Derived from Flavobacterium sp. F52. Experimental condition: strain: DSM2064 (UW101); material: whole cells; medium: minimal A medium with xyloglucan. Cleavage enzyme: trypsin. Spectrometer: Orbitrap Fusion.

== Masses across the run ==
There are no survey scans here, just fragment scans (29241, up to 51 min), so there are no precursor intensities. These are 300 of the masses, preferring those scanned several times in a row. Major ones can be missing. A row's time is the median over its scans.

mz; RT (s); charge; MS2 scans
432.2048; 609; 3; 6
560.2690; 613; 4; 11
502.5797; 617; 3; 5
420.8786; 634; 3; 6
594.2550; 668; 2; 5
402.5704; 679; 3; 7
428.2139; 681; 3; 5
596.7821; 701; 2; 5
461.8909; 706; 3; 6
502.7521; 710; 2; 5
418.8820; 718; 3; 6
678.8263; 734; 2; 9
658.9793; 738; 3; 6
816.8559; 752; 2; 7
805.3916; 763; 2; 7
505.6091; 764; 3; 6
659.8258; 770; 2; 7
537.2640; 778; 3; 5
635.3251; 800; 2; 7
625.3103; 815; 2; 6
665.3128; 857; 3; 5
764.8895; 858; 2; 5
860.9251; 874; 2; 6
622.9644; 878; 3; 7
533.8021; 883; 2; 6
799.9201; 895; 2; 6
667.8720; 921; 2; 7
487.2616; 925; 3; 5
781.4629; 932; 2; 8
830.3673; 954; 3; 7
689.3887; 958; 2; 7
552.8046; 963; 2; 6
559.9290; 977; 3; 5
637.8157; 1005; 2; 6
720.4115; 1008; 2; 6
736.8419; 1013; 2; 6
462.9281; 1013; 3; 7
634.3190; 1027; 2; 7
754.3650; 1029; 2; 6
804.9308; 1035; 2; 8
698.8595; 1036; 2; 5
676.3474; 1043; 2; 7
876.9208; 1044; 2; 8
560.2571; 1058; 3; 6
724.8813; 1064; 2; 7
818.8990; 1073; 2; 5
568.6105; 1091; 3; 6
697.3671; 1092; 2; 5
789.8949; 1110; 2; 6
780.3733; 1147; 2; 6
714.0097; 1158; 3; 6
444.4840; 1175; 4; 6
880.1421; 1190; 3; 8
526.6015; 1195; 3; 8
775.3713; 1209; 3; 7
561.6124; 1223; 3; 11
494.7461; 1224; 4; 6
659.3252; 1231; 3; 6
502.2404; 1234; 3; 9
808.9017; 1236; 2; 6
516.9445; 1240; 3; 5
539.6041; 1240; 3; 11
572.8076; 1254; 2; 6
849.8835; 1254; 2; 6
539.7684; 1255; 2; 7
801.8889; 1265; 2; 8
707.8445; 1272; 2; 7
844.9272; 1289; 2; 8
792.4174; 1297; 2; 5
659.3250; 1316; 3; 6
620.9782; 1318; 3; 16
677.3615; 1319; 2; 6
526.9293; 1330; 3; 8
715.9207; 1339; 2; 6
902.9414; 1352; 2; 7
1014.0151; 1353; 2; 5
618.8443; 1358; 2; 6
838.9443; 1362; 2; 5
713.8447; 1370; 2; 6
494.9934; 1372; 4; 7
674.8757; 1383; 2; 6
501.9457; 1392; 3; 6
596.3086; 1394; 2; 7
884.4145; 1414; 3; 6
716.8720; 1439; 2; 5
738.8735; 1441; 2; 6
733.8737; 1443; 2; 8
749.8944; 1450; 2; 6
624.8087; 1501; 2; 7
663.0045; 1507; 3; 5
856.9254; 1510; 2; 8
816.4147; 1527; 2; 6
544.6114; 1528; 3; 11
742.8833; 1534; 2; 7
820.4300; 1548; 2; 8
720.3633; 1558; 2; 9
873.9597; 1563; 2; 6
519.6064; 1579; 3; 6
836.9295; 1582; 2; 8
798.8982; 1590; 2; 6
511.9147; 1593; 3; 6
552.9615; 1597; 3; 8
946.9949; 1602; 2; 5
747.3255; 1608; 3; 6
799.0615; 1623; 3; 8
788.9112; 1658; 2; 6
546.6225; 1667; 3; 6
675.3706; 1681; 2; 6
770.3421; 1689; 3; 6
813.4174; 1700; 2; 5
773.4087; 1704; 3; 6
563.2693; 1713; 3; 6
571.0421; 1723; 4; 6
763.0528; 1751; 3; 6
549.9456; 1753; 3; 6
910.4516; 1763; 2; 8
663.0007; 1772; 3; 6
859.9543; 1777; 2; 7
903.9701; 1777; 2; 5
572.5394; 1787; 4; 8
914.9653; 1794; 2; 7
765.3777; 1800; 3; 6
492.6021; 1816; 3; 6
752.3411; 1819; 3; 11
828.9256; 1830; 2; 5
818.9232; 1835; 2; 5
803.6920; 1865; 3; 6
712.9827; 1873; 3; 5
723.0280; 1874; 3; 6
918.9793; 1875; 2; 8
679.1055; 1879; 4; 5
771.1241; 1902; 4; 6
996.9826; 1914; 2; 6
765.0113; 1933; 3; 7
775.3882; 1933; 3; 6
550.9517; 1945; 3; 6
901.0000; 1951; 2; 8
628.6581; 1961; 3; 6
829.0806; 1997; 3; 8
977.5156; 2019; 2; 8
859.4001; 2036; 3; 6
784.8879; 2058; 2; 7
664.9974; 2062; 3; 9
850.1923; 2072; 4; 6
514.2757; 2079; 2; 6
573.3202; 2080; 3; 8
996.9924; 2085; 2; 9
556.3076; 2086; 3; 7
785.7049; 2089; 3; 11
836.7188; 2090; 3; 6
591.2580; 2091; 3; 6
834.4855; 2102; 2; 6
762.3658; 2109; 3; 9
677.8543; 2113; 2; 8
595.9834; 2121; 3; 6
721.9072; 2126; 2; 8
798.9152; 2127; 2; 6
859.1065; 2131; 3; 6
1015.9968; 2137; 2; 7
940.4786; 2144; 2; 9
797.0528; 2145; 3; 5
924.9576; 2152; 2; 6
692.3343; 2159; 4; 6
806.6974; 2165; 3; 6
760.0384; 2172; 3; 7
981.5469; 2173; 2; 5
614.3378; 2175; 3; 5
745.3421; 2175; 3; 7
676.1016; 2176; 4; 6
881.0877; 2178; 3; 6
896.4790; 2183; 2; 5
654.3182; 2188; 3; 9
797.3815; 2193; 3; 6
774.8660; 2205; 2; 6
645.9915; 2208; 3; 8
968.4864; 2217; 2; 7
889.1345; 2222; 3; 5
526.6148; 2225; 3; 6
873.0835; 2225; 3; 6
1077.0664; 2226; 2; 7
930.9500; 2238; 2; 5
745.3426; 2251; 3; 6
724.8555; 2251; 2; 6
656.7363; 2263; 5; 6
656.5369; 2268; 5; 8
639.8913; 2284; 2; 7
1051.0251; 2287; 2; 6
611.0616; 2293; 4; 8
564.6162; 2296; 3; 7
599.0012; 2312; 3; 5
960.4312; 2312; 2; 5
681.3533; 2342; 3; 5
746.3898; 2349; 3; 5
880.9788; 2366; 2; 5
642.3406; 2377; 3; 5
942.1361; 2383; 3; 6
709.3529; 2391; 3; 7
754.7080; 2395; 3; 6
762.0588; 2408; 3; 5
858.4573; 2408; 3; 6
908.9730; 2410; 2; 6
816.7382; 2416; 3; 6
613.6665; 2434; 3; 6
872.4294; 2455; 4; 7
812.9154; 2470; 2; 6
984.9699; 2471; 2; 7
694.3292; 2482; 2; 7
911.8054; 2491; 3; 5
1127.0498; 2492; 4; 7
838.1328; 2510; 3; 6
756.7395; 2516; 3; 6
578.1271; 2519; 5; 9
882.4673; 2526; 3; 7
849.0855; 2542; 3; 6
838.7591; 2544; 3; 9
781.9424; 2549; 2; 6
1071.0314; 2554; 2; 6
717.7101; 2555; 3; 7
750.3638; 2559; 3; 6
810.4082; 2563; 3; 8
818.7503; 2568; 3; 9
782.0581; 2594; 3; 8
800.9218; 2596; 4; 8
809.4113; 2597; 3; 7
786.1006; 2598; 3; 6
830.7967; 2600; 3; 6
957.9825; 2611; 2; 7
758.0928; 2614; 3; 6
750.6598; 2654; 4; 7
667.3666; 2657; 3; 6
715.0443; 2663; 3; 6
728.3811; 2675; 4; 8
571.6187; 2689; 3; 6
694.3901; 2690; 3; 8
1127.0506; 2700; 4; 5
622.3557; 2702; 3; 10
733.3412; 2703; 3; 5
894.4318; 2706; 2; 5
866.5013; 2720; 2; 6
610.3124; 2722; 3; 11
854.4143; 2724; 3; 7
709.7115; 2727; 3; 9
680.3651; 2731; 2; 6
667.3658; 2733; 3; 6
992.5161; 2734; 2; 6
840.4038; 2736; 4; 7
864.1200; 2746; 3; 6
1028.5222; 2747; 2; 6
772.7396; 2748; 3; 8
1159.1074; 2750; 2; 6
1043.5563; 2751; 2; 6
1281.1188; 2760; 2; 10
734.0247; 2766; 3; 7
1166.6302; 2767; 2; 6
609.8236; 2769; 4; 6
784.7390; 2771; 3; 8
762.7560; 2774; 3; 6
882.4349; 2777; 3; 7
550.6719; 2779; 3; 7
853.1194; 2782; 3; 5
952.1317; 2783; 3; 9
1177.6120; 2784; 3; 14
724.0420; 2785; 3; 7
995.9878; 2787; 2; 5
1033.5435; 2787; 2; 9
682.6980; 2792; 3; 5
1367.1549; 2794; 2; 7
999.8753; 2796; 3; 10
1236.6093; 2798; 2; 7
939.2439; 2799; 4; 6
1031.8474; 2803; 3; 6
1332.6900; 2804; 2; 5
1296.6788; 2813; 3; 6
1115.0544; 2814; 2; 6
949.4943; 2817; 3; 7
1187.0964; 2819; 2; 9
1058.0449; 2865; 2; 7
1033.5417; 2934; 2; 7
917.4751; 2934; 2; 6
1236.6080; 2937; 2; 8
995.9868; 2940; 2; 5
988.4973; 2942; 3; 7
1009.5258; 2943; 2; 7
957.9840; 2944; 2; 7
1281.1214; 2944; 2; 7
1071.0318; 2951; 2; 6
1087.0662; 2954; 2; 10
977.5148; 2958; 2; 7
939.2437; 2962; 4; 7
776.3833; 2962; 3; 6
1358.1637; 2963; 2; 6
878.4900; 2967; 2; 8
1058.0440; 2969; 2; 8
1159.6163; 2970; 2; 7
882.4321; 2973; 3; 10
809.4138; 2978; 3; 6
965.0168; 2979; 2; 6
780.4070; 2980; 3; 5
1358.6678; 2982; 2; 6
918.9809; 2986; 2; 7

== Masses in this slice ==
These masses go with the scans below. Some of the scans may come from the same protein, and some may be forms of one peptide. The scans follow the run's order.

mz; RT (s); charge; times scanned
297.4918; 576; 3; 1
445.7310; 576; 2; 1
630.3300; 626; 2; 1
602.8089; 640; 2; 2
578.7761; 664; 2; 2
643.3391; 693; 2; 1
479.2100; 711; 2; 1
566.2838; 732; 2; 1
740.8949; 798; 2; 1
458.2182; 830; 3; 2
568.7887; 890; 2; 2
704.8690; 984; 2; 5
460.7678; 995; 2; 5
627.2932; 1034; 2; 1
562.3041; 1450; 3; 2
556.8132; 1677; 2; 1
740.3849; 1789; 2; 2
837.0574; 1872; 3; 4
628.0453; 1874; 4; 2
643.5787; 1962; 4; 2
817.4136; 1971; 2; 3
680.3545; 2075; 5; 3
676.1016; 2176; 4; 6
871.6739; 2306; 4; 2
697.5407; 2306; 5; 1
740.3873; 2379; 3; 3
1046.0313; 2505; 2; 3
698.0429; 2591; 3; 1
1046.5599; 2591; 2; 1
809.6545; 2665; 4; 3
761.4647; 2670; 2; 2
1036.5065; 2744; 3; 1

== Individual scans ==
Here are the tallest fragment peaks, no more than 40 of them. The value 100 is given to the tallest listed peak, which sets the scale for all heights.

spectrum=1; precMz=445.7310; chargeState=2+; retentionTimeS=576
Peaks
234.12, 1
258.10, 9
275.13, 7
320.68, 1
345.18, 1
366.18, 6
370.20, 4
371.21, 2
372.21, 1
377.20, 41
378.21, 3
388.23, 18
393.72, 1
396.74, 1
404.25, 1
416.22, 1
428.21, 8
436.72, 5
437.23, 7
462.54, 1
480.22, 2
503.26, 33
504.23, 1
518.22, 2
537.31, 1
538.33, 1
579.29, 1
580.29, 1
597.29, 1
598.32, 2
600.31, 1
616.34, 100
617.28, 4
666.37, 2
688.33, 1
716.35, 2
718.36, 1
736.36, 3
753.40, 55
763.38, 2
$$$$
Identified fragments: 388.23 -> y4, 503.26 -> y5 +D, 616.34 -> y6 +L, 753.40 -> y7 +H, 377.20 -> y7++, 275.13 -> b2 +HH, 617.28 -> b6, 736.36 -> y7-NH3, 370.20 -> b3-H2O, 436.72 -> precursor-H2O++, 366.18 -> HLD internal
Interpretation: HHLDGGVR (firm, 99%)
Protein: Small ribosomal subunit protein bS16 (rpsP, A0A1G5BCA0, Flavobacterium anhuiense)

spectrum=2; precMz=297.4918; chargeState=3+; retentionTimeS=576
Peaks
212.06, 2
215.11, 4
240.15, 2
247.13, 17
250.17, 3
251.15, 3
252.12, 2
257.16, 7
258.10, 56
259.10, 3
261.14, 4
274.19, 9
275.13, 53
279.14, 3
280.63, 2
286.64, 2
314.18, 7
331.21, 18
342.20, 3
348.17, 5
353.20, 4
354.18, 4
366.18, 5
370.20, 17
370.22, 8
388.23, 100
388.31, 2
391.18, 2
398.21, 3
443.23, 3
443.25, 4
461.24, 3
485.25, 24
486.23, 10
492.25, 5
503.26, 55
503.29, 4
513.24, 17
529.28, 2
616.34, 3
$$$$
Same neutral mass as scan 1, at another charge and at about the same time. Recurring here: scan 1's b2, y4, y5 and y6.
Identified fragments: 274.19 -> y2 +VR, 331.21 -> y3 +G, 388.23 -> y4 +G, 503.26 -> y5 +D, 616.34 -> y6 +L, 275.13 -> b2 +HH, 252.12 -> b4++ +LD, 280.63 -> b5++ +G, 257.16 -> y2-NH3, 314.18 -> y3-NH3, 370.22 -> y4-H2O, 485.25 -> y5-H2O, 486.23 -> y5-NH3, 370.20 -> b3-H2O, 247.13 -> a2, 251.15 -> HL internal, 366.18 -> HLD internal
Interpretation: HHLDGGVR (firm, 99%)
Protein: Small ribosomal subunit protein bS16 (rpsP, A0A1G5BCA0, Flavobacterium anhuiense)

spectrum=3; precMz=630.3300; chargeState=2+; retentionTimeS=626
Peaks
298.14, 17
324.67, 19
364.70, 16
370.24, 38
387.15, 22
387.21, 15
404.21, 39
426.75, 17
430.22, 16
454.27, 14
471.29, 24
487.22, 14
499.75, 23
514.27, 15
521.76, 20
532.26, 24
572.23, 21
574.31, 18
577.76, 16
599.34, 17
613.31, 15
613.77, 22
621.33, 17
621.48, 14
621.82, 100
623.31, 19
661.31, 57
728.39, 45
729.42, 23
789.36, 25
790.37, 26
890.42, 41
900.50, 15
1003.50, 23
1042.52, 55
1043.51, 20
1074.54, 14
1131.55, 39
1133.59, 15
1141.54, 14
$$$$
Identified fragments: 404.21 -> y4, 532.26 -> y5 +Q, 661.31 -> y6 +E, 789.36 -> y7 +Q, 890.42 -> y8 +T, 1003.50 -> y9 +L, 1074.54 -> y10 +A, 1131.55 -> y11 +G, 370.24 -> b4, 471.29 -> b5 +T, 599.34 -> b6 +Q, 728.39 -> b7 +E, 364.70 -> b7++, 1042.52 -> b10 +QAD, 521.76 -> b10++, 514.27 -> y5-H2O, 454.27 -> b5-NH3, 621.33 -> precursor-H2O++, 621.82 -> precursor-NH3++
Interpretation: KGALTQEQADAK (firm, 99%)
Protein: Small ribosomal subunit protein bS16 (rpsP, A0A1G5BCA0, Flavobacterium anhuiense)

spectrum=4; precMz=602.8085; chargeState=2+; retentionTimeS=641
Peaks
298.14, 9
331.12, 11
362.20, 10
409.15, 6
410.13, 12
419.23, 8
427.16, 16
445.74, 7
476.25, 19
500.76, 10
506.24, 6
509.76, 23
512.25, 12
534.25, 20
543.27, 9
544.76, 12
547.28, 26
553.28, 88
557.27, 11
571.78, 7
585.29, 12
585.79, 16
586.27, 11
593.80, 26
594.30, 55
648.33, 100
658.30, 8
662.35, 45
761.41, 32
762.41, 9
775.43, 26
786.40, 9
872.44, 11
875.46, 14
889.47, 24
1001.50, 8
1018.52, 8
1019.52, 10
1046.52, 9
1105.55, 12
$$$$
Identified fragments: 419.23 -> y4, 534.25 -> y5 +D, 662.35 -> y6 +K, 775.43 -> y7 +L, 889.47 -> y8 +N, 1018.52 -> y9 +E, 509.76 -> y9++, 1105.55 -> y10 +S, 553.28 -> y10++, 543.27 -> b5, 786.40 -> b7 +KD, 1001.50 -> b9 +NT, 872.44 -> y8-NH3, 500.76 -> y9-H2O++, 544.76 -> y10-NH3++, 298.14 -> b3-H2O, 593.80 -> precursor-H2O++, 594.30 -> precursor-NH3++, 331.12 -> SEN internal, 1019.52 -> y9 isotope
Interpretation: VSENLKDNTGK (firm, 99%)
Protein: Delta-aminolevulinic acid dehydratase (hemB, A0AAC9CZC7, Flavobacterium anhuiense)

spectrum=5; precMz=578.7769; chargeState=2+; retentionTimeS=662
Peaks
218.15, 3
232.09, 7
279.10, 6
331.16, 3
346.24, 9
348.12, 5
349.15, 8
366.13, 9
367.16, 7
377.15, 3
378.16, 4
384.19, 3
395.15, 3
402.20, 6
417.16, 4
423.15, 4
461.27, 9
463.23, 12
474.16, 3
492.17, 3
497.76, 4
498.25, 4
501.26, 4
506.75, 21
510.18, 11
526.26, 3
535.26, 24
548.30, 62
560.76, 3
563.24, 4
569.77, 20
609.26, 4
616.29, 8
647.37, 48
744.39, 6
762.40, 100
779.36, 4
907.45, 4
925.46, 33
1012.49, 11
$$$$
Identified fragments: 346.24 -> y3 +KAK, 461.27 -> y4 +D, 548.30 -> y5 +S, 647.37 -> y6 +V, 762.40 -> y7 +D, 925.46 -> y8 +Y, 463.23 -> y8++, 1012.49 -> y9 +S, 506.75 -> y9++, 535.26 -> y10++ +G, 232.09 -> b3 +SGS, 395.15 -> b4 +Y, 510.18 -> b5 +D, 609.26 -> b6 +V, 744.39 -> y7-H2O, 907.45 -> y8-H2O, 526.26 -> y10-H2O++, 377.15 -> b4-H2O, 492.17 -> b5-H2O, 367.16 -> a4, 569.77 -> precursor-H2O++, 279.10 -> YD internal, 331.16 -> SDK internal, 366.13 -> SYD internal, 402.20 -> SDKA internal, 417.16 -> DVSD internal
Interpretation: SGSYDVSDKAK (firm, 99%)
Protein: Motility protein B (motB, A0A437U9G7, Flavobacterium columnare)

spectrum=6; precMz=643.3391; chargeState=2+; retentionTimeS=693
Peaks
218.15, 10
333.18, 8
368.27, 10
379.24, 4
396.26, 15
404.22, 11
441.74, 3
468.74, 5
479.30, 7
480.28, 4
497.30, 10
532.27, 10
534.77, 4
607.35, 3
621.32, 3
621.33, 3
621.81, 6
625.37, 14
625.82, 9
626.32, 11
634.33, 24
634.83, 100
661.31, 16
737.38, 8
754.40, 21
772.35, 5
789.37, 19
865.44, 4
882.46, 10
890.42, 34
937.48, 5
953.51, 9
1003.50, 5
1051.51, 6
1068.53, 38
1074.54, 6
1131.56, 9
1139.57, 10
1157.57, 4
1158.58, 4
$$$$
Relative to scan 3, the neutral mass is about 26.02 Da heavier. Recurring here: that scan's y4, y5, y6, y7, y8, y9, y10 and y11. Moved by the same mass: that scan's b4 to 396.26, b5 to 497.30, b6 to 625.37, b7 to 754.40, b10 to 1068.53.
Identified fragments: 218.15 -> y2 +AK, 333.18 -> y3 +D, 404.22 -> y4 +A, 532.27 -> y5 +Q, 661.31 -> y6 +E, 789.37 -> y7 +Q, 890.42 -> y8 +T, 1003.50 -> y9 +L, 1074.54 -> y10 +A, 1131.56 -> y11 +G, 396.26 -> b4, 497.30 -> b5 +T, 625.37 -> b6 +Q, 754.40 -> b7 +E, 882.46 -> b8 +Q, 441.74 -> b8++, 953.51 -> b9 +A, 1068.53 -> b10 +D, 534.77 -> b10++, 1139.57 -> b11 +A, 772.35 -> y7-NH3, 379.24 -> b4-NH3, 479.30 -> b5-H2O, 480.28 -> b5-NH3, 607.35 -> b6-H2O, 737.38 -> b7-NH3, 865.44 -> b8-NH3, 468.74 -> b9-NH3++, 1051.51 -> b10-NH3, 368.27 -> a4, 634.33 -> precursor-H2O++, 634.83 -> precursor-NH3++
Interpretation: [+26.0157]-KGALTQEQADAK (good, 90%)
Protein: Small ribosomal subunit protein bS16 (rpsP, A0A1G5BCA0, Flavobacterium anhuiense)

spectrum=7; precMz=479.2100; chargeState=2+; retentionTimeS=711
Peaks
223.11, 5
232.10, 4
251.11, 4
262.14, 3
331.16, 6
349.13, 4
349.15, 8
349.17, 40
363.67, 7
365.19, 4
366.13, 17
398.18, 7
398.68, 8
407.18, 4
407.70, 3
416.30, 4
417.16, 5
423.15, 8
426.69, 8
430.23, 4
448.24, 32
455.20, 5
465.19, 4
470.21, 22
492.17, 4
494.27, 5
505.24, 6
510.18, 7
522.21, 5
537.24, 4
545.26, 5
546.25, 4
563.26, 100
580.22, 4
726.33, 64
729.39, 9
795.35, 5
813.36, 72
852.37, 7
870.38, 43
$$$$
Compared with scan 5, the neutral mass is about 199.13 Da lighter. Recurring here: that scan's b3 and b5. Shifted by that mass: scan 5's y4 to 262.14 (y2 here), y5 to 349.17 (y3 here), y6 to 448.24 (y4 here), y7 to 563.26 (y5 here), y8 to 726.33 (y6 here).
Identified fragments: 262.14 -> y2 +DK, 349.17 -> y3 +S, 448.24 -> y4 +V, 563.26 -> y5 +D, 726.33 -> y6 +Y, 363.67 -> y6++, 813.36 -> y7 +S, 407.18 -> y7++, 870.38 -> y8 +G, 232.10 -> b3 +SGS, 510.18 -> b5 +YD, 331.16 -> y3-H2O, 430.23 -> y4-H2O, 545.26 -> y5-H2O, 795.35 -> y7-H2O, 398.18 -> y7-H2O++, 852.37 -> y8-H2O, 426.69 -> y8-H2O++, 492.17 -> b5-H2O, 470.21 -> precursor-H2O++, 366.13 -> SYD internal, 417.16 -> DVSD internal, 423.15 -> GSYD internal, 465.19 -> SYDV internal
Interpretation: SGSYDVSDK (firm, 99%)
Protein: Motility protein B (motB, A0A437U9G7, Flavobacterium columnare)

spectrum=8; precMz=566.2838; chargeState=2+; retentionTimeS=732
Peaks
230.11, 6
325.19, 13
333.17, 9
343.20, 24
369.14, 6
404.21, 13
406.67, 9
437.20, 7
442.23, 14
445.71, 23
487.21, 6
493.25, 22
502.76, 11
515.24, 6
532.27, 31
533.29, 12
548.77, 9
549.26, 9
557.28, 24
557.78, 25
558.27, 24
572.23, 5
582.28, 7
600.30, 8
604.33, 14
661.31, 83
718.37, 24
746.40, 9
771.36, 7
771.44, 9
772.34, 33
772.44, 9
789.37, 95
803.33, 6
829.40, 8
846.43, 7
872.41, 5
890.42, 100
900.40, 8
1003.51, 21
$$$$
Against scan 3, this peptide measures about 128.09 Da lighter. Shared peaks include that scan's y4, y5, y6, y7, y8 and y9. Moved by the same mass: scan 3's b5 to 343.20 (b4 here), b7 to 600.30 (b6 here).
Identified fragments: 333.17 -> y3 +DAK, 404.21 -> y4 +A, 532.27 -> y5 +Q, 661.31 -> y6 +E, 789.37 -> y7 +Q, 890.42 -> y8 +T, 445.71 -> y8++, 1003.51 -> y9 +L, 343.20 -> b4, 600.30 -> b6 +QE, 515.24 -> y5-NH3, 771.36 -> y7-H2O, 772.34 -> y7-NH3, 872.41 -> y8-H2O, 437.20 -> y8-NH3++, 493.25 -> y9-H2O++, 325.19 -> b4-H2O, 582.28 -> b6-H2O, 557.28 -> precursor-H2O++, 230.11 -> TQ internal, 487.21 -> TQEQ internal, 557.78 -> precursor-H2O++ isotope
Interpretation: GALTQEQADAK (firm, 99%)
Protein: Small ribosomal subunit protein bS16 (rpsP, A0A1G5BCA0, Flavobacterium anhuiense)
Probable second peptide in the scan: DATQNAATDVK (2+, m/z 567.28): 533.29 -> y5, 604.33 -> y6, 718.37 -> y7, 846.43 -> y8

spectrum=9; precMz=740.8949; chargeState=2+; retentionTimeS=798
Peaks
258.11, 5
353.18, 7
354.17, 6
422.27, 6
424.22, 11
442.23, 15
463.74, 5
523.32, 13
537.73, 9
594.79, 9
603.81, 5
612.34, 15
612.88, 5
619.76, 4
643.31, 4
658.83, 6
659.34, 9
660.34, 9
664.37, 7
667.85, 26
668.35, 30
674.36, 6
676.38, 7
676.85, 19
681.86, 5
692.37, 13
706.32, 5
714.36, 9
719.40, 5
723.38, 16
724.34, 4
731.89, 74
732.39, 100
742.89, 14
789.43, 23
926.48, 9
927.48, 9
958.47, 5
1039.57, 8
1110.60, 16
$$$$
Identified fragments: 422.27 -> y3 +FKK, 523.32 -> y4 +T, 789.43 -> y6 +HE, 926.48 -> y7 +H, 463.74 -> y7++, 1039.57 -> y8 +L, 1110.60 -> y9 +A, 612.34 -> y10++ +L, 676.38 -> y11++ +Q, 258.11 -> b2 +EQ, 442.23 -> b4 +LA, 692.37 -> b6 +LH, 958.47 -> b8 +HE, 603.81 -> b10++ +TF, 667.85 -> b11++ +K, 353.18 -> b3-H2O, 354.17 -> b3-NH3, 424.22 -> b4-H2O, 674.36 -> b6-H2O, 594.79 -> b10-H2O++, 658.83 -> b11-H2O++, 659.34 -> b11-NH3++, 664.37 -> a6, 731.89 -> precursor-H2O++, 732.39 -> precursor-NH3++, 668.35 -> b11++ isotope, 927.48 -> y7 isotope
Interpretation: EQLALHHETFKK (firm, 99%)

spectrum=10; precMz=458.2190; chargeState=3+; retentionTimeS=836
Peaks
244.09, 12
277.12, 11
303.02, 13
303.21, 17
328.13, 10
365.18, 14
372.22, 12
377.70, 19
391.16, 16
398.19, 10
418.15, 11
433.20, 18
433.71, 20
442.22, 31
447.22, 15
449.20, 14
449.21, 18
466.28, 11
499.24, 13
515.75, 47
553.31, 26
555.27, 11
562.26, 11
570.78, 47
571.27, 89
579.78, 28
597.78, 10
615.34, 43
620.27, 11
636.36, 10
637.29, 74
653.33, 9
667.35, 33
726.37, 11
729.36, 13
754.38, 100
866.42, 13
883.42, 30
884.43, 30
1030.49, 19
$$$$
Identified fragments: 303.21 -> y2 +KR, 466.28 -> y3 +Y, 553.31 -> y4 +S, 667.35 -> y5 +N, 754.38 -> y6 +S, 377.70 -> y6++, 883.42 -> y7 +E, 442.22 -> y7++, 1030.49 -> y8 +F, 515.75 -> y8++, 579.78 -> y9++ +Q, 637.29 -> y10++ +D, 433.20 -> y7-H2O++, 433.71 -> y7-NH3++, 570.78 -> y9-H2O++, 571.27 -> y9-NH3++, 244.09 -> DQ internal, 277.12 -> FE internal, 418.15 -> ESNS internal, 884.43 -> y7 isotope
Interpretation: VDQFESNSYKR (firm, 99%)

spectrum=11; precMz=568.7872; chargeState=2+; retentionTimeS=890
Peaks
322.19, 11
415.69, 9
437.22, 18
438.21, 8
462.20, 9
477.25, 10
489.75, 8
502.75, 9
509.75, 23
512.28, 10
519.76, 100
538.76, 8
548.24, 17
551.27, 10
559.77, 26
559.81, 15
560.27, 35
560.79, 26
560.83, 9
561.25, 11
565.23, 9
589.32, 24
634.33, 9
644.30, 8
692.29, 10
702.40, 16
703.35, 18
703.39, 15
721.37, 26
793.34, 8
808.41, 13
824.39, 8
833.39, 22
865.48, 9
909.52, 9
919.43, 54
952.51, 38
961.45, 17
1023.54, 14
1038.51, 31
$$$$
Identified fragments: none made
Interpretation: not identified

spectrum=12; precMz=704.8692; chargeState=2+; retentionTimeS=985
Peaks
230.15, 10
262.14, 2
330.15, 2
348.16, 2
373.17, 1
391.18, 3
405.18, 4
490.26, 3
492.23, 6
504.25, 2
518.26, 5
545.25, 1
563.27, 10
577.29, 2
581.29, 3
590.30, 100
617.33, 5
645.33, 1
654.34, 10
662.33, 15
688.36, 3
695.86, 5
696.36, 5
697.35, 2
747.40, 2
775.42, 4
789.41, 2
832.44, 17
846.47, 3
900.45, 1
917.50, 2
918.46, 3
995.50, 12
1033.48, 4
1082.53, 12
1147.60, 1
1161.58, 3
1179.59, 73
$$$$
Identified fragments: 262.14 -> y2 +DK, 391.18 -> y3 +E, 492.23 -> y4 +T, 563.27 -> y5 +A, 662.33 -> y6 +V, 775.42 -> y7 +I, 832.44 -> y8 +G, 995.50 -> y9 +Y, 1082.53 -> y10 +S, 1179.59 -> y11 +P, 590.30 -> y11++, 654.34 -> y12++ +K, 230.15 -> b2 +TK, 577.29 -> b5 +PSY, 747.40 -> b7 +GI, 846.47 -> b8 +V, 917.50 -> b9 +A, 1147.60 -> b11 +TE, 373.17 -> y3-H2O, 545.25 -> y5-H2O, 1161.58 -> y11-H2O, 581.29 -> y11-H2O++, 645.33 -> y12-H2O++, 695.86 -> precursor-H2O++, 696.36 -> precursor-NH3++, 330.15 -> PSY-H2O internal, 348.16 -> PSY internal, 405.18 -> PSYG internal, 518.26 -> PSYGI internal, 617.33 -> PSYGIV internal
Interpretation: TKPSYGIVATEDK (firm, 99%)
Protein: Pimeloyl-ACP methyl ester carboxylesterase (SAMN02927916_2309, A0ABY0LQB5, Flavobacterium anhuiense)

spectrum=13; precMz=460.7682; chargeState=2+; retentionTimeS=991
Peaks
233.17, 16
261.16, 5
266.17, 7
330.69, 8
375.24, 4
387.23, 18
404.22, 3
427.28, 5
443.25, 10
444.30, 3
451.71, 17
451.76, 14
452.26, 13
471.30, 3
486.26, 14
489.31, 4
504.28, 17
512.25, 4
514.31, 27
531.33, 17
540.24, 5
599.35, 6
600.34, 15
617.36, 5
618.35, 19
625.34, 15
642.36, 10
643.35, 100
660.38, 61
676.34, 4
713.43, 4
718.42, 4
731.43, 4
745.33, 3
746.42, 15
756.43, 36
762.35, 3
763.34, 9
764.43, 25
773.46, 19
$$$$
Identified fragments: 444.30 -> y3 +LRR, 531.33 -> y4 +S, 266.17 -> y4++, 660.38 -> y5 +E, 330.69 -> y5++, 773.46 -> y6 +I, 387.23 -> y6++, 261.16 -> b2 +FI, 746.42 -> b6, 427.28 -> y3-NH3, 514.31 -> y4-NH3, 642.36 -> y5-H2O, 643.35 -> y5-NH3, 756.43 -> y6-NH3, 233.17 -> a2, 718.42 -> a6, 451.76 -> precursor-H2O++, 452.26 -> precursor-NH3++, 443.25 -> IESL internal, 486.26 -> ESLR internal
Interpretation: FIESLRR (firm, 99%)

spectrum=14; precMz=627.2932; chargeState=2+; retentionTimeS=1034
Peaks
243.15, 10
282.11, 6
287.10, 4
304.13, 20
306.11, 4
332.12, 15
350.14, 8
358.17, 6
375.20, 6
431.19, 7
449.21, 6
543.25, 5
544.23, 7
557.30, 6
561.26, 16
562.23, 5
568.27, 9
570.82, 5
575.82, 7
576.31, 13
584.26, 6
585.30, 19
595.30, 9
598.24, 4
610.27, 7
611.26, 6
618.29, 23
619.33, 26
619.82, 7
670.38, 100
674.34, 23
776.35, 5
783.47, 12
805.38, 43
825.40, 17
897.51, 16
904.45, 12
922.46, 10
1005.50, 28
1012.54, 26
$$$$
Identified fragments: 375.20 -> y3 +NNK, 561.26 -> y5 +GE, 674.34 -> y6 +L, 805.38 -> y7 +M, 904.45 -> y8 +V, 1005.50 -> y9 +T, 350.14 -> b3 +TM[+15.9949]T, 449.21 -> b4 +V, 358.17 -> y3-NH3, 543.25 -> y5-H2O, 544.23 -> y5-NH3, 332.12 -> b3-H2O, 431.19 -> b4-H2O, 562.23 -> b5-H2O, 595.30 -> precursor-CH4SO++, 618.29 -> precursor-H2O++
Interpretation: TM[+15.9949]TVMLGENNK (firm, 99%)

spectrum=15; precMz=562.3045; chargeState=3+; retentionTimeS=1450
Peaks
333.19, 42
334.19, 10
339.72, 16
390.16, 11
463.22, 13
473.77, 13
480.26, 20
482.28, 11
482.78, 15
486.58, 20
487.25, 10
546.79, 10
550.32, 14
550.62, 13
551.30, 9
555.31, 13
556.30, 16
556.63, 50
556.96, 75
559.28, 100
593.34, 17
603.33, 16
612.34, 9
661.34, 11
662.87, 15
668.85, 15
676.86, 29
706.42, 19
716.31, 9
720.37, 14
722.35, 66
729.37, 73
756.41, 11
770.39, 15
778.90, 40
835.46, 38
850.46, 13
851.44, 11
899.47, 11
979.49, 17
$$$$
Identified fragments: 333.19 -> y2 +WK, 559.28 -> y4 +PE, 722.35 -> y5 +Y, 979.49 -> y7 +EK, 546.79 -> y8++ +L, 603.33 -> y9++ +L, 729.37 -> y11++ +HD, 486.58 -> y11+++, 778.90 -> y12++ +V, 480.26 -> b4, 593.34 -> b5 +L, 706.42 -> b6 +L, 835.46 -> b7 +E, 482.28 -> b8++ +K, 612.34 -> b10++ +YP, 676.86 -> b11++ +E, 720.37 -> y11-H2O++, 770.39 -> y12-NH3++, 463.22 -> b4-NH3, 473.77 -> b8-NH3++, 556.30 -> precursor-H2O+++, 556.63 -> precursor-NH3+++, 390.16 -> YPE internal, 556.96 -> precursor-NH3+++ isotope
Interpretation: KVHDLLEKYPEWK (firm, 99%)

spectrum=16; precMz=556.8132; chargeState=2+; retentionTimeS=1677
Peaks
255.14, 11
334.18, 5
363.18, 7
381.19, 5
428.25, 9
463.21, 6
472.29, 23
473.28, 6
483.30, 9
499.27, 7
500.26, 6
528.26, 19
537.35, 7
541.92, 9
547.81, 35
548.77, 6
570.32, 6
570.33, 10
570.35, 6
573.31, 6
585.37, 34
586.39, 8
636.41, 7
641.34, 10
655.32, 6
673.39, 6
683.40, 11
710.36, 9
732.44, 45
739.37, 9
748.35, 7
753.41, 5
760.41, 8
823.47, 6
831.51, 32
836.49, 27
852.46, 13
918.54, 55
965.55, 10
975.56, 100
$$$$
Identified fragments: 472.29 -> y4, 585.37 -> y5 +I, 732.44 -> y6 +F, 831.51 -> y7 +V, 918.54 -> y8 +S, 975.56 -> y9 +G, 381.19 -> b4, 528.26 -> b5 +F, 641.34 -> b6 +I, 255.14 -> y2-NH3, 363.18 -> b4-H2O, 710.36 -> b7-H2O, 500.26 -> a5, 547.81 -> precursor-H2O++, 334.18 -> SVF internal
Interpretation: HGSVFISLPR (firm, 99%)

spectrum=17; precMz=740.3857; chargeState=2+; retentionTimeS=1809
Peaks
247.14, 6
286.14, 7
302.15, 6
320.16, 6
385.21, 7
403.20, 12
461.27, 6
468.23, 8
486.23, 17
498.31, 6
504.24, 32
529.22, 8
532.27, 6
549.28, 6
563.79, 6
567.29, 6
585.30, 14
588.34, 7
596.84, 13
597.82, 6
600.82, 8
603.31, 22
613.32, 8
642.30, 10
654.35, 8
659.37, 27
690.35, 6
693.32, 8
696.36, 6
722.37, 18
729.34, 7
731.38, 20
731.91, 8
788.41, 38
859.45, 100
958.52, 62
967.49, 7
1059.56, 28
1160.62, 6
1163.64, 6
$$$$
Identified fragments: 588.34 -> y5, 659.37 -> y6 +A, 788.41 -> y7 +E, 859.45 -> y8 +A, 958.52 -> y9 +V, 1059.56 -> y10 +T, 1160.62 -> y11 +T, 320.16 -> b3 +AFT, 696.36 -> y13-NH3++, 302.15 -> b3-H2O, 403.20 -> b4-H2O, 504.24 -> b5-H2O, 603.31 -> b6-H2O, 731.38 -> precursor-H2O++
Interpretation: AFTTTVAEAQELAK (firm, 99%)

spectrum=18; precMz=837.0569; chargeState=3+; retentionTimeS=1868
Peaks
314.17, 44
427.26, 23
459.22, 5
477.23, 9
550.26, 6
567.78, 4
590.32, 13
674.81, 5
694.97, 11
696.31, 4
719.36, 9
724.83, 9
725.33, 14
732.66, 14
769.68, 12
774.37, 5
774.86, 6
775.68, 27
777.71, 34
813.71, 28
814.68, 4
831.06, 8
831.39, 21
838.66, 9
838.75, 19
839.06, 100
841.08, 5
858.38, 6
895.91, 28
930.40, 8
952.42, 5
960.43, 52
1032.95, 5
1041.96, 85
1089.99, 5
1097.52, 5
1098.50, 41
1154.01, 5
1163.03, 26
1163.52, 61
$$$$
Identified fragments: 550.26 -> y4, 858.38 -> y7 +GNH, 724.83 -> y12++, 774.37 -> y13++ +V, 831.39 -> y14++ +N, 895.91 -> y15++ +E, 960.43 -> y16++ +E, 1041.96 -> y17++ +Y, 1098.50 -> y18++ +L, 1163.03 -> y19++ +E, 775.68 -> y19+++, 314.17 -> b3 +AIE, 427.26 -> b4 +L, 590.32 -> b5 +Y, 719.36 -> b6 +E, 1032.95 -> y17-H2O++, 1089.99 -> y18-NH3++, 1154.01 -> y19-H2O++, 831.06 -> precursor-H2O+++, 725.33 -> y12++ isotope, 1163.52 -> y19++ isotope
Interpretation: AIELYEENVAEDFKGNHPYDR (firm, 99%)

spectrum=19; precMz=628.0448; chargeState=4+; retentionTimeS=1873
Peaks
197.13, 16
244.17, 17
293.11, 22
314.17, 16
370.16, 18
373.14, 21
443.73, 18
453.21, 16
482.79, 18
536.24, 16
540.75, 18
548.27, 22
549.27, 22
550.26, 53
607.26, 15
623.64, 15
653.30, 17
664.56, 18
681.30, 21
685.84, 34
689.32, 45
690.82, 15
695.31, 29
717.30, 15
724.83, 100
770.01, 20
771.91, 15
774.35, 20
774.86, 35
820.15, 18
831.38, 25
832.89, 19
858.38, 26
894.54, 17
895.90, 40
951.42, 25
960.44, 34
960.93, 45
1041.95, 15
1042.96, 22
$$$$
The same neutral mass as scan 18, in a different charge state and at about the same time. The peaks in common include that scan's b3, y4, y7, y12++, y14++, y15++, y16++ and y17++.
Identified fragments: 453.21 -> y3 +YDR, 550.26 -> y4 +P, 858.38 -> y7 +GNH, 689.32 -> y11++, 724.83 -> y12++ +A, 774.35 -> y13++ +V, 831.38 -> y14++ +N, 895.90 -> y15++ +E, 960.44 -> y16++ +E, 1041.95 -> y17++ +Y, 314.17 -> b3 +AIE, 951.42 -> y16-H2O++, 293.11 -> YE internal, 373.14 -> EEN internal
Interpretation: AIELYEENVAEDFKGNHPYDR (firm, 99%)

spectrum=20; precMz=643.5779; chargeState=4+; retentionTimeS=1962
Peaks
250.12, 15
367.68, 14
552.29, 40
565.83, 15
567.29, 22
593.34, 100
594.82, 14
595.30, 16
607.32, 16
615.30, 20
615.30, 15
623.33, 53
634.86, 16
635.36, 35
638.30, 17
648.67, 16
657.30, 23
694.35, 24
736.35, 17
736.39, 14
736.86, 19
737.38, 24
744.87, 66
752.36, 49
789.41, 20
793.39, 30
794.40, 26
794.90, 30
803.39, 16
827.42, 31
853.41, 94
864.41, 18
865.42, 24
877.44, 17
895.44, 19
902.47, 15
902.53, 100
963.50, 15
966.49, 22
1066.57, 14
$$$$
Identified fragments: 552.29 -> y5, 623.33 -> y6 +A, 752.36 -> y7 +E, 853.41 -> y8 +T, 966.49 -> y9 +I, 803.39 -> b16++, 367.68 -> y7-H2O++, 865.42 -> y17-H2O++, 694.35 -> b14-H2O++, 744.87 -> b15-H2O++, 794.40 -> b16-H2O++, 794.90 -> b16-NH3++
Interpretation: QDGPTILVGHSWGGTVITEAGNHPK (tentative, 60%)
Protein: Pimeloyl-ACP methyl ester carboxylesterase (SAMN02927916_2309, A0ABY0LQB5, Flavobacterium anhuiense), if the peptide is right

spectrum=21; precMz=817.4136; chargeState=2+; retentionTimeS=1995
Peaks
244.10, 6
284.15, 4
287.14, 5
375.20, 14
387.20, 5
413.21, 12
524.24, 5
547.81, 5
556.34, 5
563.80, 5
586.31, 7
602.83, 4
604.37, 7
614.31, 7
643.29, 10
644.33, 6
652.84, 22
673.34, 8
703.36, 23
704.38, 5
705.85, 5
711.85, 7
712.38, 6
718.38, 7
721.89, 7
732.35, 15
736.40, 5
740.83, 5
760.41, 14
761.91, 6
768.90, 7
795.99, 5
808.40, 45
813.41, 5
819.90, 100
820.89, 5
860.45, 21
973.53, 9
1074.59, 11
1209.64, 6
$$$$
Identified fragments: 375.20 -> y3 +AER, 732.35 -> y6 +EID, 860.45 -> y7 +K, 973.53 -> y8 +I, 1074.59 -> y9 +T, 652.84 -> y11++ +TE, 703.36 -> y12++ +T, 287.14 -> y2-NH3, 644.33 -> y11-NH3++, 413.21 -> b4-H2O, 643.29 -> b6-H2O, 563.80 -> b10-H2O++, 808.40 -> precursor-H2O++
Interpretation: DLTTETIKEIDAER (firm, 99%)

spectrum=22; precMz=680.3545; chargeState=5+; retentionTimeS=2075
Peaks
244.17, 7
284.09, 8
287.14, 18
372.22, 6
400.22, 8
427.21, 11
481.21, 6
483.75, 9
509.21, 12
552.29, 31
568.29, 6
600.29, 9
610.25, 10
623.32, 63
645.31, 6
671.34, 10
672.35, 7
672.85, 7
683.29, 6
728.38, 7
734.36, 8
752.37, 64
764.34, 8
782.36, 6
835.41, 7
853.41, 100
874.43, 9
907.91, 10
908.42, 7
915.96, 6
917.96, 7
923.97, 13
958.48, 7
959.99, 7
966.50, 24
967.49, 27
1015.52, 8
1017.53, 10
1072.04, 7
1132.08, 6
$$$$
Identified fragments: 244.17 -> y2 +PK, 552.29 -> y5 +GNH, 623.32 -> y6 +A, 752.37 -> y7 +E, 853.41 -> y8 +T, 427.21 -> y8++, 966.50 -> y9 +I, 483.75 -> y9++, 874.43 -> y17++, 923.97 -> y18++ +V, 287.14 -> b3 +ATN, 400.22 -> b4 +L, 734.36 -> y7-H2O, 835.41 -> y8-H2O, 372.22 -> a4, 967.49 -> y9 isotope
Interpretation: ATNLALDKQDGPTILVGHSWGGTVITEAGNHPK (good, 90%)
Protein: Pimeloyl-ACP methyl ester carboxylesterase (SAMN02927916_2309, A0ABY0LQB5, Flavobacterium anhuiense)

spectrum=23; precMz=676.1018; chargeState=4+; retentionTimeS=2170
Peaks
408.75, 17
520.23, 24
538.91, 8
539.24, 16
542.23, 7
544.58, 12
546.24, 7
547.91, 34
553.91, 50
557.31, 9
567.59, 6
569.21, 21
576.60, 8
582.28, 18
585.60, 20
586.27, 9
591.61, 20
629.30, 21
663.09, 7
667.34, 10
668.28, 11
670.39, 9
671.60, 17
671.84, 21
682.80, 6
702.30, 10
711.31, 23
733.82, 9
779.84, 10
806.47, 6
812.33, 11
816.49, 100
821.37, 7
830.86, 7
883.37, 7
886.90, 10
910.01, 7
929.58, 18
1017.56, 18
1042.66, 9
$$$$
Identified fragments: 816.49 -> y7, 408.75 -> y7++, 929.58 -> y8 +L, 1042.66 -> y9 +I, 910.01 -> y16++, 1017.56 -> y19++ +SGA, 569.21 -> b6, 668.28 -> b7 +V, 812.33 -> b9 +SG, 883.37 -> b10 +A, 546.24 -> b12++ +AH, 711.31 -> b15++ +TTQ, 779.84 -> b16++ +H, 520.23 -> b16+++, 553.91 -> b17+++ +T, 886.90 -> b18++ +I, 591.61 -> b18+++, 629.30 -> b19+++ +L, 702.30 -> b15-H2O++, 821.37 -> b17-H2O++, 671.60 -> precursor-H2O++++, 671.84 -> precursor-NH3++++, 557.31 -> PALQF internal, 670.39 -> PALQFI internal
Interpretation: GHADGMVSGAAHTTQHTILPALQFIK (good, 90%)
Protein: Phosphate acetyltransferase (NU08_3896, A0A444VTY6, Flavobacterium anhuiense)

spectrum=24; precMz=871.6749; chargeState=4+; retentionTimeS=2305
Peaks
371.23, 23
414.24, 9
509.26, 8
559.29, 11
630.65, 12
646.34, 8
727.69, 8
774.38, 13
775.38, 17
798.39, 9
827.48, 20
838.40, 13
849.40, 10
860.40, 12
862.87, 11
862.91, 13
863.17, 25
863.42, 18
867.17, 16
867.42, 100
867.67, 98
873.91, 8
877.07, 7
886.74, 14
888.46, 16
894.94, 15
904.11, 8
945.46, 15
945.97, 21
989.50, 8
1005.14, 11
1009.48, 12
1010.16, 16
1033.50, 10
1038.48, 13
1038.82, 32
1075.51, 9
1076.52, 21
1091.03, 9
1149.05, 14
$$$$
Identified fragments: 827.48 -> y7, 414.24 -> y7++, 838.40 -> y14++, 894.94 -> y15++ +I, 945.46 -> y16++ +T, 630.65 -> y16+++, 1009.48 -> y17++ +Q, 1091.03 -> y18++ +Y, 727.69 -> y18+++, 1038.48 -> y27+++, 371.23 -> b3 +EKL, 646.34 -> b6 +SST, 775.38 -> b7 +E, 888.46 -> b8 +L, 989.50 -> b9 +T, 559.29 -> b10++ +Q, 867.17 -> precursor-H2O++++, 867.42 -> precursor-NH3++++, 867.67 -> precursor-NH3++++ isotope, 945.97 -> y16++ isotope, 1038.82 -> y27+++ isotope
Interpretation: EKLSSTELTQADYQTIEHQMEGHPWVIANK (good, 90%)

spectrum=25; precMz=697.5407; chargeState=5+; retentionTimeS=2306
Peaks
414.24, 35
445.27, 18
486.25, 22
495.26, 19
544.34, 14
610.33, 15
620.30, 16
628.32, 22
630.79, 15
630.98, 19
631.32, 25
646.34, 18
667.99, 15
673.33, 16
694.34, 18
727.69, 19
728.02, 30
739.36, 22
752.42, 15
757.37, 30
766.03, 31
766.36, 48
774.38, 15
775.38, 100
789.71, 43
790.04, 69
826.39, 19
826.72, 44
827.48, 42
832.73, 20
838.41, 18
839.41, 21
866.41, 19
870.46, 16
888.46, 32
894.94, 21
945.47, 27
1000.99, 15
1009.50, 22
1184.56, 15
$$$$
The same neutral mass as scan 24, at another charge and at about the same time. The peaks in common include that scan's b8, y7, y7++, y14++, y15++, y16++, y17++ and y18+++.
Identified fragments: 445.27 -> y4, 544.34 -> y5 +V, 827.48 -> y7 +PW, 414.24 -> y7++, 838.41 -> y14++, 894.94 -> y15++ +I, 945.47 -> y16++ +T, 1009.50 -> y17++ +Q, 673.33 -> y17+++, 727.69 -> y18+++ +Y, 766.03 -> y19+++ +D, 789.71 -> y20+++ +A, 646.34 -> b6, 775.38 -> b7 +E, 888.46 -> b8 +L, 495.26 -> b9++ +T, 1000.99 -> y17-NH3++, 628.32 -> b6-H2O, 757.37 -> b7-H2O, 870.46 -> b8-H2O, 486.25 -> b9-H2O++, 839.41 -> b15-H2O++, 728.02 -> y18+++ isotope, 766.36 -> y19+++ isotope, 790.04 -> y20+++ isotope
Interpretation: EKLSSTELTQADYQTIEHQMEGHPWVIANK (good, 90%)

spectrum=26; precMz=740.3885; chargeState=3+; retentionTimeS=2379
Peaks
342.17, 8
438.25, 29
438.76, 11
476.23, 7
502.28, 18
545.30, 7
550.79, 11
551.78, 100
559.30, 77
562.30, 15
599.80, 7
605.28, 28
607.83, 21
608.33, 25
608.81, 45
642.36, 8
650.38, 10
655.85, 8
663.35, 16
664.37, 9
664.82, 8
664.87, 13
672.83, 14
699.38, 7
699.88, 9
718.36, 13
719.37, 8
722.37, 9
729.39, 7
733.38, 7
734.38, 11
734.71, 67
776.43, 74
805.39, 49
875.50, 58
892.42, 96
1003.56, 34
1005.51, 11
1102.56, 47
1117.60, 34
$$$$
Identified fragments: 476.23 -> y4, 605.28 -> y5 +E, 718.36 -> y6 +L, 805.39 -> y7 +S, 892.42 -> y8 +S, 1005.51 -> y9 +L, 1102.56 -> y10 +P, 551.78 -> y10++, 608.81 -> y11++ +N, 672.83 -> y12++ +Q, 722.37 -> y13++ +V, 562.30 -> b5, 663.35 -> b6 +T, 776.43 -> b7 +I, 875.50 -> b8 +V, 438.25 -> b8++, 1003.56 -> b9 +Q, 502.28 -> b9++, 1117.60 -> b10 +N, 559.30 -> b10++, 607.83 -> b11++ +P, 664.37 -> b12++ +L, 599.80 -> y11-H2O++, 550.79 -> b10-NH3++, 655.85 -> b12-NH3++, 699.38 -> b13-NH3++, 734.38 -> precursor-H2O+++, 734.71 -> precursor-NH3+++, 342.17 -> VQN internal, 608.33 -> b11++ isotope, 664.87 -> b12++ isotope, 699.88 -> b13-NH3++ isotope
Interpretation: KGYNVTIVQNPLSSLEDDVK (firm, 99%)
Protein: Pimeloyl-ACP methyl ester carboxylesterase (SAMN02927916_2309, A0ABY0LQB5, Flavobacterium anhuiense)

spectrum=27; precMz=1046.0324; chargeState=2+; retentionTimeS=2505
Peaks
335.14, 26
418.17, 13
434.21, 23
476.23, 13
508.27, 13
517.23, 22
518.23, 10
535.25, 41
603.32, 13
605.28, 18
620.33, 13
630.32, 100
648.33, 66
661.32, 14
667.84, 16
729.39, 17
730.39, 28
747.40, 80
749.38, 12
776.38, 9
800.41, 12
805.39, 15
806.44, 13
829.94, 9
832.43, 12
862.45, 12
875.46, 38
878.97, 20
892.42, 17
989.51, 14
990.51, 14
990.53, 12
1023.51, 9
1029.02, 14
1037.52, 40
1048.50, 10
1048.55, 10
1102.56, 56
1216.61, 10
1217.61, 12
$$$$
Compared with scan 26, this peptide measures about 128.09 Da lighter. Shared peaks include scan 26's y4, y5, y7, y8 and y10. Moved by the same mass: scan 26's b5 to 434.21 (b4 here), b6 to 535.25 (b5 here), b7 to 648.33 (b6 here), b8 to 747.40 (b7 here), b9 to 875.46 (b8 here).
Identified fragments: 476.23 -> y4, 605.28 -> y5 +E, 805.39 -> y7 +SL, 892.42 -> y8 +S, 1102.56 -> y10 +PL, 1216.61 -> y11 +N, 878.97 -> y16++, 335.14 -> b3 +GYN, 434.21 -> b4 +V, 535.25 -> b5 +T, 648.33 -> b6 +I, 747.40 -> b7 +V, 875.46 -> b8 +Q, 989.51 -> b9 +N, 517.23 -> b5-H2O, 518.23 -> b5-NH3, 630.32 -> b6-H2O, 729.39 -> b7-H2O, 730.39 -> b7-NH3, 620.33 -> a6, 1037.52 -> precursor-NH3++, 1217.61 -> y11 isotope
Interpretation: GYNVTIVQNPLSSLEDDVK (firm, 99%)
Protein: Pimeloyl-ACP methyl ester carboxylesterase (SAMN02927916_2309, A0ABY0LQB5, Flavobacterium anhuiense)

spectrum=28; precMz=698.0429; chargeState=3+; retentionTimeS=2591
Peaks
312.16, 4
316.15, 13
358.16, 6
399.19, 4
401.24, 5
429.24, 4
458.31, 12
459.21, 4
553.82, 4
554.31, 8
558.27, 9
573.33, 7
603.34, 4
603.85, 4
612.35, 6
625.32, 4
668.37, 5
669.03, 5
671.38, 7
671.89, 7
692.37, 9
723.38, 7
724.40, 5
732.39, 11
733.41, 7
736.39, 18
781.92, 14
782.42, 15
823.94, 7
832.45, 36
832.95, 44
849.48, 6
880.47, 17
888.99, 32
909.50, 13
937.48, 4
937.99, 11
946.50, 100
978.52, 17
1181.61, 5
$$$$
Identified fragments: 458.31 -> y4, 573.33 -> y5 +D, 736.39 -> y6 +Y, 849.48 -> y7 +L, 978.52 -> y8 +E, 553.82 -> y9++ +K, 603.34 -> y10++ +V, 732.39 -> y12++ +EE, 781.92 -> y13++ +V, 832.45 -> y14++ +T, 888.99 -> y15++ +L, 946.50 -> y16++ +D, 669.03 -> y17+++ +I, 316.15 -> b3 +SID, 429.24 -> b4 +L, 723.38 -> y12-H2O++, 823.94 -> y14-NH3++, 880.47 -> y15-NH3++, 937.48 -> y16-H2O++, 937.99 -> y16-NH3++, 401.24 -> a4, 692.37 -> precursor-NH3+++, 358.16 -> VEE internal, 459.21 -> TVEE internal, 603.85 -> y10++ isotope, 782.42 -> y13++ isotope, 832.95 -> y14++ isotope
Interpretation: SIDLTVEEVKELYDLGIR (firm, 99%)
Protein: Delta-aminolevulinic acid dehydratase (hemB, A0AAC9CZC7, Flavobacterium anhuiense)

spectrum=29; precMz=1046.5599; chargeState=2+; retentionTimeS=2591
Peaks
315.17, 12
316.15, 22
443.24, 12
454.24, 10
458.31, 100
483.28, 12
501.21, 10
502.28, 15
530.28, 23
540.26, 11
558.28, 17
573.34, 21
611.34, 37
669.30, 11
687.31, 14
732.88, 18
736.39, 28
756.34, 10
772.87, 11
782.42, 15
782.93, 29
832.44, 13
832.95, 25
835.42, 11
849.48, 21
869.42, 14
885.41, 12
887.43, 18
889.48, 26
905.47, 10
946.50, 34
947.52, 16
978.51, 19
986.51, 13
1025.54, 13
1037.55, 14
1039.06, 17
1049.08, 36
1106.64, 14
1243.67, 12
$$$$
Same neutral mass as scan 28, at another charge and at about the same time. Shared peaks include that scan's b3, y4, y5, y6, y7, y8, y14++ and y16++.
Identified fragments: 458.31 -> y4, 573.34 -> y5 +D, 736.39 -> y6 +Y, 849.48 -> y7 +L, 978.51 -> y8 +E, 832.44 -> y14++, 946.50 -> y16++ +DL, 316.15 -> b3 +SID, 530.28 -> b5 +LT, 887.43 -> b8 +VEE, 986.51 -> b9 +V, 611.34 -> b6-H2O, 869.42 -> b8-H2O, 502.28 -> a5, 1037.55 -> precursor-H2O++
Interpretation: SIDLTVEEVKELYDLGIR (firm, 99%)
Protein: Delta-aminolevulinic acid dehydratase (hemB, A0AAC9CZC7, Flavobacterium anhuiense)

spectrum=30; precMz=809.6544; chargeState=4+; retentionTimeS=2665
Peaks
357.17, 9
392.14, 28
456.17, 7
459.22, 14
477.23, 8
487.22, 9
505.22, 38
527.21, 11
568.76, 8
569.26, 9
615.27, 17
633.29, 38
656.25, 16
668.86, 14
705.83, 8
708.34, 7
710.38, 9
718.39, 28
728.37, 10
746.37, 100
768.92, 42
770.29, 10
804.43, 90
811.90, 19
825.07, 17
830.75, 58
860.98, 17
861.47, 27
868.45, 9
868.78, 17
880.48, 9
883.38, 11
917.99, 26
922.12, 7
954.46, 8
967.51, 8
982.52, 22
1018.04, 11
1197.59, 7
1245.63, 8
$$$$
Identified fragments: 880.48 -> y7, 967.51 -> y8 +S, 668.86 -> y12++, 718.39 -> y13++ +V, 768.92 -> y14++ +T, 804.43 -> y15++ +A, 860.98 -> y16++ +I, 917.99 -> y17++ +N, 982.52 -> y18++ +E, 1018.04 -> y19++ +A, 1245.63 -> y23++, 830.75 -> y23+++, 868.45 -> y24+++ +I, 392.14 -> b3 +EFD, 505.22 -> b4 +I, 633.29 -> b5 +Q, 746.37 -> b6 +I, 487.22 -> b4-H2O, 615.27 -> b5-H2O, 728.37 -> b6-H2O, 477.23 -> a4, 357.17 -> DIQ internal, 456.17 -> PDDQ internal, 527.21 -> PDDQA internal, 656.25 -> PDDQAE internal, 861.47 -> y16++ isotope, 868.78 -> y24+++ isotope
Interpretation: EFDIQIPDDQAENIATVGQAISYIEEAKK (firm, 99%)
Protein: Acyl carrier protein (acpP_2, A0A0X8C0A3, Flavobacterium columnare)

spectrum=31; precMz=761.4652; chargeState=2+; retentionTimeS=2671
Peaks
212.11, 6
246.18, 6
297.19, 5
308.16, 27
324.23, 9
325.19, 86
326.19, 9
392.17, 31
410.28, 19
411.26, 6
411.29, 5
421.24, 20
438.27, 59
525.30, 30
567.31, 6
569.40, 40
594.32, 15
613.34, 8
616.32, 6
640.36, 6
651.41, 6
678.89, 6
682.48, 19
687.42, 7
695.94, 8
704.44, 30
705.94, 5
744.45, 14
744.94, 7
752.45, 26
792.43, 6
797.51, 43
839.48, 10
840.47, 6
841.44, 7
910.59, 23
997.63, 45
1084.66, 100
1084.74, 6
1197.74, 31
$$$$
Identified fragments: 246.18 -> y2 +VK, 569.40 -> y5 +PLL, 682.48 -> y6 +L, 797.51 -> y7 +D, 910.59 -> y8 +I, 997.63 -> y9 +S, 1084.66 -> y10 +S, 1197.74 -> y11 +L, 704.44 -> y13++ +PL, 212.11 -> b2 +NP, 325.19 -> b3 +L, 438.27 -> b4 +L, 525.30 -> b5 +S, 308.16 -> b3-NH3, 421.24 -> b4-NH3, 594.32 -> b6-H2O, 297.19 -> a3, 410.28 -> a4, 752.45 -> precursor-H2O++, 324.23 -> PLL internal, 411.26 -> PLLS internal
Interpretation: NPLLSSIDLPLLVK (firm, 99%)

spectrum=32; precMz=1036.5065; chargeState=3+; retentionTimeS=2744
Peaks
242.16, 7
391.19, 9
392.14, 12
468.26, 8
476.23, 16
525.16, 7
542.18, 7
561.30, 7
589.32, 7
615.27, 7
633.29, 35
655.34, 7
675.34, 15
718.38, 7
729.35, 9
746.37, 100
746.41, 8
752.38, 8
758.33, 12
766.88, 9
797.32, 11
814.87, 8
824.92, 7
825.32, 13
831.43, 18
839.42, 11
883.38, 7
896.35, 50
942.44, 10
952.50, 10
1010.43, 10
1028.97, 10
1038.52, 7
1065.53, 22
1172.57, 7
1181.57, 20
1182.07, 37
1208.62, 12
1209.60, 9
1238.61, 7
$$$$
Relative to scan 30, this peptide measures about 128.09 Da lighter. Recurring here: that scan's b3, b5 and b6. Shifted by that mass, divided by the ion's charge: scan 30's y7 to 752.38 (y6 here), y8 to 839.42 (y7 here), y23++ to 1181.57 (y22++ here).
Identified fragments: 476.23 -> y4, 589.32 -> y5 +I, 752.38 -> y6 +Y, 839.42 -> y7 +S, 952.50 -> y8 +I, 1208.62 -> y11 +GQA, 1181.57 -> y22++, 392.14 -> b3 +EFD, 633.29 -> b5 +IQ, 746.37 -> b6 +I, 1172.57 -> y22-H2O++, 615.27 -> b5-H2O, 729.35 -> b6-NH3, 718.38 -> a6, 1182.07 -> y22++ isotope
Interpretation: EFDIQIPDDQAENIATVGQAISYIEEAK (good, 90%)
Protein: Acyl carrier protein (acpP_2, A0A0X8C0A3, Flavobacterium columnare)

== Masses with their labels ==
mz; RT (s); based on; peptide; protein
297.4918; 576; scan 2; HHLDGGVR; rpsP
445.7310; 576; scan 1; HHLDGGVR; rpsP
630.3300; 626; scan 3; KGALTQEQADAK; rpsP
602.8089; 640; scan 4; VSENLKDNTGK; hemB
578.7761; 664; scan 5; SGSYDVSDKAK; motB
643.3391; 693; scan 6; [+26.0157]-KGALTQEQADAK; rpsP
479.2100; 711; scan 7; SGSYDVSDK; motB
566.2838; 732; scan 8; GALTQEQADAK; rpsP
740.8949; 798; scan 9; EQLALHHETFKK; -
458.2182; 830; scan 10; VDQFESNSYKR; -
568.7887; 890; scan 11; unknown; -
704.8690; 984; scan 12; TKPSYGIVATEDK; Pimeloyl-ACP methyl ester carboxylesterase (A0ABY0LQB5)
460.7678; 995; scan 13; FIESLRR; -
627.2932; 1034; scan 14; TM[+15.9949]TVMLGENNK; -
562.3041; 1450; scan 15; KVHDLLEKYPEWK; -
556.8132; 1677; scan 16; HGSVFISLPR; -
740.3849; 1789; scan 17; AFTTTVAEAQELAK; -
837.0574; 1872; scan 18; AIELYEENVAEDFKGNHPYDR; -
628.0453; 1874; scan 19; AIELYEENVAEDFKGNHPYDR; -
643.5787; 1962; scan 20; QDGPTILVGHSWGGTVITEAGNHPK (uncertain); Pimeloyl-ACP methyl ester carboxylesterase (A0ABY0LQB5), if the peptide is right
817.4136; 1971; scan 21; DLTTETIKEIDAER; -
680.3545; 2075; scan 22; ATNLALDKQDGPTILVGHSWGGTVITEAGNHPK; Pimeloyl-ACP methyl ester carboxylesterase (A0ABY0LQB5)
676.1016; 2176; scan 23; GHADGMVSGAAHTTQHTILPALQFIK; Phosphate acetyltransferase (A0A444VTY6)
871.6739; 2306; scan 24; EKLSSTELTQADYQTIEHQMEGHPWVIANK; -
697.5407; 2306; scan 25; EKLSSTELTQADYQTIEHQMEGHPWVIANK; -
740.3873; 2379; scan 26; KGYNVTIVQNPLSSLEDDVK; Pimeloyl-ACP methyl ester carboxylesterase (A0ABY0LQB5)
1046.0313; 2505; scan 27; GYNVTIVQNPLSSLEDDVK; Pimeloyl-ACP methyl ester carboxylesterase (A0ABY0LQB5)
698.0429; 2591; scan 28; SIDLTVEEVKELYDLGIR; hemB
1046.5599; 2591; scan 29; SIDLTVEEVKELYDLGIR; hemB
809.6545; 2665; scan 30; EFDIQIPDDQAENIATVGQAISYIEEAKK; Acyl carrier protein (A0A0X8C0A3)
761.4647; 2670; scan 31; NPLLSSIDLPLLVK; -
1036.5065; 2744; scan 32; EFDIQIPDDQAENIATVGQAISYIEEAK; Acyl carrier protein (A0A0X8C0A3)

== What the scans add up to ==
- Scans 1, 2, 3, 6 and 8: 3 peptides of Small ribosomal subunit protein bS16 (rpsP, A0A1G5BCA0, Flavobacterium anhuiense). These scans cover residues 83-102 of its 186 residues.
- Scans 4, 28 and 29: 2 peptides of Delta-aminolevulinic acid dehydratase (hemB, A0AAC9CZC7, Flavobacterium anhuiense). These scans cover residues 56-73 and 81-91 of its 331 residues.
- Scans 5 and 7: 2 peptides of Motility protein B (motB, A0A437U9G7, Flavobacterium columnare). These scans cover residues 161-171 of its 284 residues.
- Scans 12, 22, 26 and 27: 4 peptides of Pimeloyl-ACP methyl ester carboxylesterase (SAMN02927916_2309, A0ABY0LQB5, Flavobacterium anhuiense). These scans cover residues 60-112 and 200-212 of its 257 residues. Scan 20 may belong here too.
- Scans 30 and 32: 2 peptides of Acyl carrier protein (acpP_2, A0A0X8C0A3, Flavobacterium columnare). These scans cover residues 50-78 of its 78 residues.